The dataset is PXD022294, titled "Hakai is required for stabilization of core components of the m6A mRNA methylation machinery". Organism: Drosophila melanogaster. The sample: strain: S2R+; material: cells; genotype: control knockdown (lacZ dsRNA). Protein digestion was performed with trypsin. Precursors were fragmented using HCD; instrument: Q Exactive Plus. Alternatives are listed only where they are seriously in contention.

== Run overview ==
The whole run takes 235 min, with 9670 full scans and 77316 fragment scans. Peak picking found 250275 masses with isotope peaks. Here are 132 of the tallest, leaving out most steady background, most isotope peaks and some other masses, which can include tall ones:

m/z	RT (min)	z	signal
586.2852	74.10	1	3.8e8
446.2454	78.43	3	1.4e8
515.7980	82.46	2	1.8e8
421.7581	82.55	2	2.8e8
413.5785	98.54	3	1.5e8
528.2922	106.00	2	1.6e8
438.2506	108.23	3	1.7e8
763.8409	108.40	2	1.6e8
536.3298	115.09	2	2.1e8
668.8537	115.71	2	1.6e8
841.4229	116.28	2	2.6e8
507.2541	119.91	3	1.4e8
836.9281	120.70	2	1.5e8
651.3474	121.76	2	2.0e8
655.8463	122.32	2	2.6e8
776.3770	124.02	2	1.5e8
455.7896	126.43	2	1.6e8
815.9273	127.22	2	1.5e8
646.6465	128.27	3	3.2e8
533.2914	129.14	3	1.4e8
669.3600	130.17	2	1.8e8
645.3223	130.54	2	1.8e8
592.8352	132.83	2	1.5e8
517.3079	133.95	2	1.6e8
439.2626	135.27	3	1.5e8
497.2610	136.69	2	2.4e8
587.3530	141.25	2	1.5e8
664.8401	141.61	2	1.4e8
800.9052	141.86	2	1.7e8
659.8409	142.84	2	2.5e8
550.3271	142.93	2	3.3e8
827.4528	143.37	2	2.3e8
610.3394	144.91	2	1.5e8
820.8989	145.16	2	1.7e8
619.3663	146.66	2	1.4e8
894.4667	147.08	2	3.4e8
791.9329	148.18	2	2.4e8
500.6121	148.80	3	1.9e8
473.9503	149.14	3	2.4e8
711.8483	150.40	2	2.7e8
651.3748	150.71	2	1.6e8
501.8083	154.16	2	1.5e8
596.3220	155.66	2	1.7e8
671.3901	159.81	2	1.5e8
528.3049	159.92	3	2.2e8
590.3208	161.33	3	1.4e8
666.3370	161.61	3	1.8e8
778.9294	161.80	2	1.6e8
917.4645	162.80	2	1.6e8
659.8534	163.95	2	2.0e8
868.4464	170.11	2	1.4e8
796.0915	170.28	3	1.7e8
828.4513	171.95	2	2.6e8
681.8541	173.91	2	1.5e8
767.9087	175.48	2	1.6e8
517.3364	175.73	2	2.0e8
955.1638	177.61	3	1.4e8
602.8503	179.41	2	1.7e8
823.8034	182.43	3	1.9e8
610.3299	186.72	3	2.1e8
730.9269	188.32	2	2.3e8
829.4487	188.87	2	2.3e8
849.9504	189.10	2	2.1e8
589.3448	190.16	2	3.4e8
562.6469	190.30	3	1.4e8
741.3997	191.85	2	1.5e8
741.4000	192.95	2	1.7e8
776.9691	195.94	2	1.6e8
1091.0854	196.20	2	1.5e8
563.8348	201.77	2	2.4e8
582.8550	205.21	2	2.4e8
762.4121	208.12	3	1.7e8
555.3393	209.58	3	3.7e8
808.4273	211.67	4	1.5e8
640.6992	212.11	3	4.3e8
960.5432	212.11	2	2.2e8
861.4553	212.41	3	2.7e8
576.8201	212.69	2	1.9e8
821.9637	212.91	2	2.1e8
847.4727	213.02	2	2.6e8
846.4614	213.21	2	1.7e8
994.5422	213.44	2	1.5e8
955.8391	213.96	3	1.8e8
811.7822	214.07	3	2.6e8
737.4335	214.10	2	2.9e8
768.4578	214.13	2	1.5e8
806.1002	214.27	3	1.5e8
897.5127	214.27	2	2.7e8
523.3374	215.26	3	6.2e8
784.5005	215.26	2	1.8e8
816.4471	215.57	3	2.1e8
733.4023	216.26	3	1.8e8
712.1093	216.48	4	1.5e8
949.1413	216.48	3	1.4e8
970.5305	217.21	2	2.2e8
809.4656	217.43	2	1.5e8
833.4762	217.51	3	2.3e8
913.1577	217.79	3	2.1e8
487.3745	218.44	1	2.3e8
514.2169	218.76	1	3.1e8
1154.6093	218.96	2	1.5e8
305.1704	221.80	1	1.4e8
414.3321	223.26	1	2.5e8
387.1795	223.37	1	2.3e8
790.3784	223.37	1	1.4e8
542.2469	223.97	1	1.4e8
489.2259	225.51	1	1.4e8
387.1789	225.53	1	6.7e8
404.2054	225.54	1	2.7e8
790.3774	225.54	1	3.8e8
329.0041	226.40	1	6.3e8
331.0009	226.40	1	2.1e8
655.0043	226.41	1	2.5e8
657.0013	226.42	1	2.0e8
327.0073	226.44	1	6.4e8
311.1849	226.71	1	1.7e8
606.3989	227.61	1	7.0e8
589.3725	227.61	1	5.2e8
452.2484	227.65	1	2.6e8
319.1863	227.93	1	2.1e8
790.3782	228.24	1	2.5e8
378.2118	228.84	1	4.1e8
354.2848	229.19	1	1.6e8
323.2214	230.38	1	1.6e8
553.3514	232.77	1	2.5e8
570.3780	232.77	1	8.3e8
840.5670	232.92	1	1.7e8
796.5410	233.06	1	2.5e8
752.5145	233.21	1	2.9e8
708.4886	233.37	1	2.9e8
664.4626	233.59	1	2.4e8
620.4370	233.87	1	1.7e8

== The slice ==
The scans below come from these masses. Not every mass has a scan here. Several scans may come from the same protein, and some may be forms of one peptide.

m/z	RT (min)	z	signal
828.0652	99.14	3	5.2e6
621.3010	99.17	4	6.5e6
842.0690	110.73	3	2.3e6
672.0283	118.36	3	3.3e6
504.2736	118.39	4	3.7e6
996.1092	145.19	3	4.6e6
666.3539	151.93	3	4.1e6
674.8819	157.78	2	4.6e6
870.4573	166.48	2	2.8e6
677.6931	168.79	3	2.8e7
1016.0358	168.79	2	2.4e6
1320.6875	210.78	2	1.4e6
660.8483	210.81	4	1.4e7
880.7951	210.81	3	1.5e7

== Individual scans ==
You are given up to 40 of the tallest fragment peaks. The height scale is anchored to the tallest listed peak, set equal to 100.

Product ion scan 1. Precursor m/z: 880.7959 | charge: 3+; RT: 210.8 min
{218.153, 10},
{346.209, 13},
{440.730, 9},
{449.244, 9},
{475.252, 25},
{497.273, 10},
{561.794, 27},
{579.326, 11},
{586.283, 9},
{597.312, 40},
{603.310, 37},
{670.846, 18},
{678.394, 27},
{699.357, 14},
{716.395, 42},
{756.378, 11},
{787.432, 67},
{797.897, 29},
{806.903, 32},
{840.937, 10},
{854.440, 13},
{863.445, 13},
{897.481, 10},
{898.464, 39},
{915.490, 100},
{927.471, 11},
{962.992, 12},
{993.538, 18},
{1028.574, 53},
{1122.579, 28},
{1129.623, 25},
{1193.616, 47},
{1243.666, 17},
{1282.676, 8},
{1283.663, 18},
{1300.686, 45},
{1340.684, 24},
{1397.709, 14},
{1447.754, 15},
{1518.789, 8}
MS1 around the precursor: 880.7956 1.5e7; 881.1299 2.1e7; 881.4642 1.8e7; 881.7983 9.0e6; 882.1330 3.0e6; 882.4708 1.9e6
Putative peptide: KHEALVSDLEAFGNTIQALQEQAK
Estimated probability: 0.99
Source protein: Spectrin alpha chain (alpha-Spec, P13395)
Peaks accounted for:
  218.153 y2
  346.209 y3
  440.730 b8++
  449.244 y8-H2O++
  475.252 y4
  497.273 b9++
  561.794 b10++
  579.326 b5
  586.283 y5-NH3
  597.312 b11++
  603.310 y5
  670.846 b12++
  678.394 b6
  699.357 b13++
  716.395 y6
  756.378 b14++
  787.432 y7
  797.897 b15-H2O++
  806.903 b15++
  854.440 b16-H2O++
  863.445 b16++
  897.481 y8-H2O
  898.464 y8-NH3
  915.490 y8
  927.471 b17++
  962.992 b18++
  993.538 b9
  1028.574 y9
  1122.579 b10
  1129.623 y10
  1193.616 b11
  1243.666 y11
  1282.676 y12-H2O
  1283.663 y12-NH3
  1300.686 y12
  1340.684 b12
  1397.709 b13
  1447.754 y13
  1518.789 y14

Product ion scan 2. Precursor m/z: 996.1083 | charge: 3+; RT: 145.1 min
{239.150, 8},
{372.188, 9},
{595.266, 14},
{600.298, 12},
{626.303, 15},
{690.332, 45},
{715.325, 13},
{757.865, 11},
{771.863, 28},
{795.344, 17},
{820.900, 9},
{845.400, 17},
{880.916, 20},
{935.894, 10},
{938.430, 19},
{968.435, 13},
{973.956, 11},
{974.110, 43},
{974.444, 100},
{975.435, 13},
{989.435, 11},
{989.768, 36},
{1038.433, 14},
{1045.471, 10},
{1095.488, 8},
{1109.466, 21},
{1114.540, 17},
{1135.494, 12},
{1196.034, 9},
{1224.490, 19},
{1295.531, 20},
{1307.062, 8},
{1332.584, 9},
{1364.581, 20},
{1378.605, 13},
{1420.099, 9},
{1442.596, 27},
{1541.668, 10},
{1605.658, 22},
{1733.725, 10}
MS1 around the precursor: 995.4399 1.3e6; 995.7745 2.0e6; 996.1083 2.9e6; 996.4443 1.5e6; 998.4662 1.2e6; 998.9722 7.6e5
Putative peptide: KQDLDDSLQAHQYFADANEAESWM[Oxidation]R via the M+2 peak
Estimated probability: 0.80
Other possibilities: KQDLDDSLQAHQYFADANEAESW[Oxidation]MR via the M+2 peak 0.15
Source protein: Spectrin alpha chain (alpha-Spec, P13395)
Fragments explained for the first candidate:
  239.150 b2-H2O
  372.188 b3
  595.266 y4
  600.298 b5
  626.303 b11++
  690.332 b12++
  715.325 b6
  771.863 b13++
  795.344 y6
  845.400 b14++
  880.916 b15++
  935.894 y15++
  938.430 b16++
  973.956 b17++
  974.110 p-CH4SO+++
  974.444 p-CH4SO+++ isotope
  989.435 p-H2O+++
  989.768 p-NH3+++
  1038.433 y8
  1045.471 y9-CH4SO
  1095.488 b19++
  1109.466 y9
  1114.540 b10
  1135.494 y19++
  1224.490 y10
  1295.531 y11
  1307.062 y22++
  1332.584 y23-CH4SO++
  1364.581 y23++
  1378.605 y12-CH4SO
  1420.099 y24-NH3++
  1442.596 y12
  1541.668 y13-CH4SO
  1605.658 y13
  1733.725 y14

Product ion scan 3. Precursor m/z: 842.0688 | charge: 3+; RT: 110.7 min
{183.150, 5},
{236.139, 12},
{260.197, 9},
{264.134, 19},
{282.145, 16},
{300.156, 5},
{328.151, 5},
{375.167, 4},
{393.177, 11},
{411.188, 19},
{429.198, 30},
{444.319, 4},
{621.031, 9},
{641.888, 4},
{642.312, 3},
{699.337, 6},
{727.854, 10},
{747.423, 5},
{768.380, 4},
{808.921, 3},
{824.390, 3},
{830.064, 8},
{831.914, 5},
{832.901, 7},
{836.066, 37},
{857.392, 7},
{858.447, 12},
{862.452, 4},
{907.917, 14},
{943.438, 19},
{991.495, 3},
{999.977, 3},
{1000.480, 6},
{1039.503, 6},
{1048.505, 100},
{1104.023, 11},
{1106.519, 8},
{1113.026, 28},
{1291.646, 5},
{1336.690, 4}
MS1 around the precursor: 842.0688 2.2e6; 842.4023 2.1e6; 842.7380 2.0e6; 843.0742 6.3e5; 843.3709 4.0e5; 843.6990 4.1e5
Putative peptide: [Acetyl]-EKEPIATGSDYGKDEDSSEALLK
Estimated probability: 0.80
Other possibilities: EK[Acetyl]EPIATGSDYGKDEDSSEALLK 0.05
Source protein: Spectrin alpha chain (alpha-Spec, P13395)
Fragments explained for the first candidate:
  260.197 y2
  282.145 b2-H2O
  300.156 b2
  411.188 b3-H2O
  429.198 b3
  444.319 y4
  699.337 y20+++
  727.854 y13++
  747.423 y7
  836.066 p-H2O+++
  857.392 y16++
  862.452 y8
  907.917 y17++
  943.438 y18++
  991.495 y9
  999.977 y19++
  1000.480 y19++ isotope
  1039.503 y20-H2O++
  1048.505 y20++
  1104.023 y21-H2O++
  1106.519 y10
  1113.026 y21++
  1291.646 y12

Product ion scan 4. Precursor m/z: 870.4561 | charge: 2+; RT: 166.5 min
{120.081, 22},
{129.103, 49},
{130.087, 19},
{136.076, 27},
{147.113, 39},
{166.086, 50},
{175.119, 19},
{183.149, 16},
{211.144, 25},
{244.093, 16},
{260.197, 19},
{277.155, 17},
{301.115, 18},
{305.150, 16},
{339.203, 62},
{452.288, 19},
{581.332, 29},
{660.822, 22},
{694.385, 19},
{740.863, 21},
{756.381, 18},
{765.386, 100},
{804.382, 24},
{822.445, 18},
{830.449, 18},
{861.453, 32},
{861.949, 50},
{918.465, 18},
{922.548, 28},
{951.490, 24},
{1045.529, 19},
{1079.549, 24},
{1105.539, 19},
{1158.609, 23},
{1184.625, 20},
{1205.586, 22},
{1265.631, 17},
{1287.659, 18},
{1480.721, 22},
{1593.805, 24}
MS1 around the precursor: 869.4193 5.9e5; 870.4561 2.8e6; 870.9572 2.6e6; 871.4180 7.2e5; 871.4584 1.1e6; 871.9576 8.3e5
Putative peptide: [Gln->pyro-Glu]-QRLEALQEQWNTLK
Estimated probability: 0.99
Source protein: Spectrin alpha chain (alpha-Spec, P13395)
Peaks accounted for:
  129.103 y1-H2O
  130.087 y1-NH3
  147.113 y1
  260.197 y2
  694.385 b6
  740.863 b12++
  822.445 b7
  861.453 p-H2O++
  861.949 p-NH3++
  918.465 y7
  951.490 b8
  1079.549 b9
  1265.631 b10
  1480.721 b12
  1593.805 b13

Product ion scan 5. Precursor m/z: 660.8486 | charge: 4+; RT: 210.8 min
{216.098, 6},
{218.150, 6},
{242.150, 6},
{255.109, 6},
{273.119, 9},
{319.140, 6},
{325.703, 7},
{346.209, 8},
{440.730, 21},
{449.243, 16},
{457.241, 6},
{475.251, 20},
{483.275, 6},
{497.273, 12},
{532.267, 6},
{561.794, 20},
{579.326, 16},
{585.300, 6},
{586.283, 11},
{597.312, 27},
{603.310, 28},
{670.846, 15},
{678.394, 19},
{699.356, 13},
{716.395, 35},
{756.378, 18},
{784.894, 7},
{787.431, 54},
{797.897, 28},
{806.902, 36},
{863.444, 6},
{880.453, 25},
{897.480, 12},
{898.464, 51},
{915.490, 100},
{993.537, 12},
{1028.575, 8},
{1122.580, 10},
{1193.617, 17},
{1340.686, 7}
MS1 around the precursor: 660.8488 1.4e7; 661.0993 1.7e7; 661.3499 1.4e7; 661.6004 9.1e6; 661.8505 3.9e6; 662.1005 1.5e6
The same neutral mass as scan 1, at another charge and at about the same time. Recurring here: that scan's y2, y3, y4, y5, y6, y7, y8 and y9.
Putative peptide: KHEALVSDLEAFGNTIQALQEQAK
Estimated probability: 0.99
Source protein: Spectrin alpha chain (alpha-Spec, P13395)
Peaks accounted for:
  216.098 int NT
  218.150 y2
  242.150 int IQ
  255.109 int GNT-H2O
  273.119 int GNT
  319.140 int FGN
  346.209 y3
  440.730 b8++
  449.243 y8-H2O++
  457.241 y4-H2O
  475.251 y4
  497.273 b9++
  561.794 b10++
  579.326 b5
  585.300 y5-H2O
  586.283 y5-NH3
  597.312 b11++
  603.310 y5
  670.846 b12++
  678.394 b6
  699.356 b13++
  716.395 y6
  756.378 b14++
  787.431 y7
  797.897 b15-H2O++
  806.902 b15++
  863.444 b16++
  880.453 b8
  897.480 y8-H2O
  898.464 y8-NH3
  915.490 y8
  993.537 b9
  1028.575 y9
  1122.580 b10
  1193.617 b11
  1340.686 b12

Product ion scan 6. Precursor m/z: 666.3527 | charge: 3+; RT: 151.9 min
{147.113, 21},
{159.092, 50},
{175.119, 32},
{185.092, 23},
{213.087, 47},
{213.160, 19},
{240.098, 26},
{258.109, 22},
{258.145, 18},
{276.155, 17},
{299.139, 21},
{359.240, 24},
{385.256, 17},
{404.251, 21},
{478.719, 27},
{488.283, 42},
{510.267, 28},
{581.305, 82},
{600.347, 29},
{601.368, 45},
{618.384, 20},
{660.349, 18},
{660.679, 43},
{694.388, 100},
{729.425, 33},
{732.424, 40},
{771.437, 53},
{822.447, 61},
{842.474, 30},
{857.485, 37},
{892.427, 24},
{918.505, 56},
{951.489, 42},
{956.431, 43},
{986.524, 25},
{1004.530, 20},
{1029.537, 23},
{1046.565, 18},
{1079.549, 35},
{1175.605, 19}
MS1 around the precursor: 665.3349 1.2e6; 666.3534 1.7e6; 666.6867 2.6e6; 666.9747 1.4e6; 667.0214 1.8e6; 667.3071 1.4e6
Compared with scan 4, this peptide measures about 257.14 Da heavier. Recurring here: that scan's b6, b7, b8, b9 and y1. Shifted by that mass: that scan's y7 to 1175.605 (y9 here).
Putative peptide: [Gln->pyro-Glu]-QRLEALQEQWNTLKEK
Estimated probability: 0.99
Source protein: Spectrin alpha chain (alpha-Spec, P13395)
Peaks accounted for:
  147.113 y1
  159.092 Imm-W
  240.098 int QE-H2O
  258.109 int QE
  258.145 y2-H2O
  276.155 y2
  404.251 y3
  510.267 b4
  581.305 b5
  618.384 y5
  660.349 p-H2O+++
  660.679 p-NH3+++
  694.388 b6
  732.424 y6
  822.447 b7
  918.505 y7
  951.489 b8
  1029.537 y8-NH3
  1046.565 y8
  1079.549 b9
  1175.605 y9

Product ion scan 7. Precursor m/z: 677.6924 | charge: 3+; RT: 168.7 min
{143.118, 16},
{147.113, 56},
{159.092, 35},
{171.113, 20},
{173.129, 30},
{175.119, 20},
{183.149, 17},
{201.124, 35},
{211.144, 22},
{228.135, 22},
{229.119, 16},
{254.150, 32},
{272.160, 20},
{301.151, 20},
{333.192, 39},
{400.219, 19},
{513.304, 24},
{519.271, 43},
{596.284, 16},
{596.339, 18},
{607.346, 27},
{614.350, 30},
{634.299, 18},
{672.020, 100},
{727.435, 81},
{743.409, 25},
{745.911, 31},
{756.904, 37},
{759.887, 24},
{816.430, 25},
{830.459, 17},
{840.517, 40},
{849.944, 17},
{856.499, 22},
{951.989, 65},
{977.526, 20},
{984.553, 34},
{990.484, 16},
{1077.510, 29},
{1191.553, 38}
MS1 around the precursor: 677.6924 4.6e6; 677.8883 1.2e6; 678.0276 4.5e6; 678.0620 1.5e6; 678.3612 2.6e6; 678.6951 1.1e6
Putative peptide: KGDVLTLLNSNNKDWWK
Estimated probability: 0.99
Source protein: Spectrin alpha chain (alpha-Spec, P13395)
Peaks accounted for:
  147.113 y1
  159.092 Imm-W
  228.135 int LN
  301.151 b3
  333.192 y2
  400.219 b4
  513.304 b5
  519.271 y3
  596.284 y9++
  596.339 b6-H2O
  614.350 b6
  634.299 y4
  672.020 p-NH3+++
  727.435 b7
  756.904 b14++
  759.887 y12++
  816.430 y13++
  840.517 b8
  849.944 b15++
  951.989 y16++
  990.484 y7
  1077.510 y8
  1191.553 y9

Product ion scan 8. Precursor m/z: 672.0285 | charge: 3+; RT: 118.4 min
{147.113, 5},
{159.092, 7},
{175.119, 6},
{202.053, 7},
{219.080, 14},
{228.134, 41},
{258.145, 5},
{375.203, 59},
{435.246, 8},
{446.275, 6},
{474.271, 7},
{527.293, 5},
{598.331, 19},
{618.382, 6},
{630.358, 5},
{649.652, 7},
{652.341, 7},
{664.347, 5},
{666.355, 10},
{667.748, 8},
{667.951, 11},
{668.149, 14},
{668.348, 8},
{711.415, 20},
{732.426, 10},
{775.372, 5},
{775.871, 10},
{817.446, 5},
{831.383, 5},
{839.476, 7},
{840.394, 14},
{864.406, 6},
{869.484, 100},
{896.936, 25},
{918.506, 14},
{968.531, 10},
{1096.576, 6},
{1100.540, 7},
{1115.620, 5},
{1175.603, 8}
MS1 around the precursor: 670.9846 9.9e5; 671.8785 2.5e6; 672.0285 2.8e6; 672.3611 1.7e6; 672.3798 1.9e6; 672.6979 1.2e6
Compared with scan 6, this peptide measures about 17.03 Da heavier. Shared peaks include scan 6's y1, y5, y6, y7 and y9. Shifted by that mass: scan 6's b4 to 527.293, b5 to 598.331, b6 to 711.415, b7 to 839.476, b9 to 1096.576.
Putative peptide: QRLEALQEQWNTLKEK
Estimated probability: 0.99
Source protein: Spectrin alpha chain (alpha-Spec, P13395)
Peaks accounted for:
  147.113 y1
  159.092 Imm-W
  258.145 y2-H2O
  527.293 b4
  598.331 b5
  618.382 y5
  652.341 y10++
  666.355 p-NH3+++
  711.415 b6
  732.426 y6
  839.476 b7
  918.506 y7
  1096.576 b9
  1175.603 y9
Another precursor seems to contribute: INFVPAAAGGAGVAK/2 at m/z 671.88, with b2 228.134, b3 375.203, b4 474.271, y8 630.358, y11 869.484, y13 1115.620

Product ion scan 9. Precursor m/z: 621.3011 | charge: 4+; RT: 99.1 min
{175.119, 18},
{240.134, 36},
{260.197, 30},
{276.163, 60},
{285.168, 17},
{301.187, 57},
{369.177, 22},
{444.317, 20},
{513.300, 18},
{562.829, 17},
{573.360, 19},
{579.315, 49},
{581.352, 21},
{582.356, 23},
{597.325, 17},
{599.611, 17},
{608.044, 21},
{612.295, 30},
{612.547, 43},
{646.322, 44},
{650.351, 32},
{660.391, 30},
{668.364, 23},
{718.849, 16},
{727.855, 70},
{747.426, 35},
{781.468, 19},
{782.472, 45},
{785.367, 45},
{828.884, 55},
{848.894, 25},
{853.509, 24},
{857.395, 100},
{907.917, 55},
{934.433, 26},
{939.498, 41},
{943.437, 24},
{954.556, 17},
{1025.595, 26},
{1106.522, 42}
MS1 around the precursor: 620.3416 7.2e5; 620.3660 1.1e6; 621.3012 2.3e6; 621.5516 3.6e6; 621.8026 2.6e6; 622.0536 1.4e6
Putative peptide: EKEPIATGSDYGKDEDSSEALLK
Estimated probability: 0.99
Source protein: Spectrin alpha chain (alpha-Spec, P13395)
Peaks accounted for:
  240.134 b2-H2O
  260.197 y2
  369.177 b3-H2O
  444.317 y4
  573.360 y5
  579.315 b5-H2O
  597.325 b5
  646.322 y12++
  650.351 b6-H2O
  660.391 y6
  668.364 b6
  718.849 y13-H2O++
  727.855 y13++
  747.426 y7
  785.367 y14++
  828.884 y15++
  857.395 y16++
  907.917 y17++
  934.433 y18-H2O++
  943.437 y18++
  1106.522 y10

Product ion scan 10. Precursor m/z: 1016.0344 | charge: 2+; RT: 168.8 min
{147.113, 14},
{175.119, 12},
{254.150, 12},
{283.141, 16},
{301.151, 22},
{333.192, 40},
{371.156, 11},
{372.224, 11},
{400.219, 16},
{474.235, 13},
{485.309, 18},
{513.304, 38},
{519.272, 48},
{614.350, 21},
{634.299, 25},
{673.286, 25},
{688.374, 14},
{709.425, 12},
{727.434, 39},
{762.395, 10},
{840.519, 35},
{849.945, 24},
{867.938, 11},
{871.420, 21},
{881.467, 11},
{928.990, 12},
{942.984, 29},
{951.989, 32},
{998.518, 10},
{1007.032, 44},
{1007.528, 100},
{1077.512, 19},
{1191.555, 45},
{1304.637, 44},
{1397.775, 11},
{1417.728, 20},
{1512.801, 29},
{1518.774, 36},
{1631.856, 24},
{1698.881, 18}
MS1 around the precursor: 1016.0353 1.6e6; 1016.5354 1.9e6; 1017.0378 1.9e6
The same neutral mass as scan 7, at another charge and at about the same time. Shared peaks include scan 7's b15++, y1, y2, y3, y4, y8, y9 and y16++.
Putative peptide: KGDVLTLLNSNNKDWWK
Estimated probability: 0.99
Source protein: Spectrin alpha chain (alpha-Spec, P13395)
Peaks accounted for:
  147.113 y1
  283.141 b3-H2O
  301.151 b3
  333.192 y2
  372.224 a4
  400.219 b4
  485.309 a5
  513.304 b5
  519.272 y3
  614.350 b6
  634.299 y4
  709.425 b7-H2O
  727.434 b7
  762.395 y5
  840.519 b8
  849.945 b15++
  942.984 b16++
  951.989 y16++
  1007.032 p-H2O++
  1007.528 p-NH3++
  1077.512 y8
  1191.555 y9
  1304.637 y10
  1397.775 b13
  1417.728 y11
  1512.801 b14
  1518.774 y12
  1631.856 y13
  1698.881 b15

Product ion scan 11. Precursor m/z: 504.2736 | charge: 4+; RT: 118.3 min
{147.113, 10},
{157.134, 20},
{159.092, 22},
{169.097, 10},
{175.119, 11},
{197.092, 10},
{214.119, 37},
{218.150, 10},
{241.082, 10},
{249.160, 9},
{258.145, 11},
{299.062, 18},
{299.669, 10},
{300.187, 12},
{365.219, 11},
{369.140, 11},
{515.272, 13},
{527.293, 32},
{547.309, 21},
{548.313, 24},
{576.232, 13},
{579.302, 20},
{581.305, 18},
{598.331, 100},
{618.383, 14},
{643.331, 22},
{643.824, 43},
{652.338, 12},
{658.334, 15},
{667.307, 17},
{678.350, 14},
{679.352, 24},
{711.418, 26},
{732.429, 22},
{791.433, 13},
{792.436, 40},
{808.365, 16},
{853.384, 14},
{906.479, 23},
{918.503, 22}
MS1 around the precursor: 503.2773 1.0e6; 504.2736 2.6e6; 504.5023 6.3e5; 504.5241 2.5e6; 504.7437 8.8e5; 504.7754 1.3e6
Same neutral mass as scan 8, at another charge and at about the same time. Shared peaks include scan 8's b4, b5, b6, y1, y5, y6, y7 and y10++.
Putative peptide: QRLEALQEQWNTLKEK
Estimated probability: 0.90
Source protein: Spectrin alpha chain (alpha-Spec, P13395)
Peaks accounted for:
  147.113 y1
  159.092 Imm-W
  258.145 y2-H2O
  299.669 b5++
  515.272 y8-NH3++
  527.293 b4
  579.302 y9-H2O++
  581.305 b5-NH3
  598.331 b5
  618.383 y5
  643.331 y10-H2O++
  643.824 y10-NH3++
  652.338 y10++
  711.418 b6
  732.429 y6
  918.503 y7

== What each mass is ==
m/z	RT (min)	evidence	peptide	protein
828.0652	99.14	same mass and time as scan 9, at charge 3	EKEPIATGSDYGKDEDSSEALLK	alpha-Spec
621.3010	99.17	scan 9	EKEPIATGSDYGKDEDSSEALLK	alpha-Spec
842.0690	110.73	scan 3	[Acetyl]-EKEPIATGSDYGKDEDSSEALLK (site uncertain)	alpha-Spec
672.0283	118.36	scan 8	QRLEALQEQWNTLKEK	alpha-Spec
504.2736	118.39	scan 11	QRLEALQEQWNTLKEK	alpha-Spec
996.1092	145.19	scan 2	KQDLDDSLQAHQYFADANEAESWM[Oxidation]R via the M+2 peak (site uncertain)	alpha-Spec
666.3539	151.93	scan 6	[Gln->pyro-Glu]-QRLEALQEQWNTLKEK	alpha-Spec
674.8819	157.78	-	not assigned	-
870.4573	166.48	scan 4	[Gln->pyro-Glu]-QRLEALQEQWNTLK	alpha-Spec
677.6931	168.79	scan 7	KGDVLTLLNSNNKDWWK	alpha-Spec
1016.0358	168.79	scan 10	KGDVLTLLNSNNKDWWK	alpha-Spec
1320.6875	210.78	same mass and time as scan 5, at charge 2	KHEALVSDLEAFGNTIQALQEQAK	alpha-Spec
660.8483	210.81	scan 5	KHEALVSDLEAFGNTIQALQEQAK	alpha-Spec
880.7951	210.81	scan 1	KHEALVSDLEAFGNTIQALQEQAK	alpha-Spec

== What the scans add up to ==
- Scans 1, 2, 3, 4, 5, 6, 7, 8, 9, 10 and 11: 6 peptides of Spectrin alpha chain (alpha-Spec, P13395). These scans cover residues 866-881, 886-957 and 993-1009 of its 2415 residues.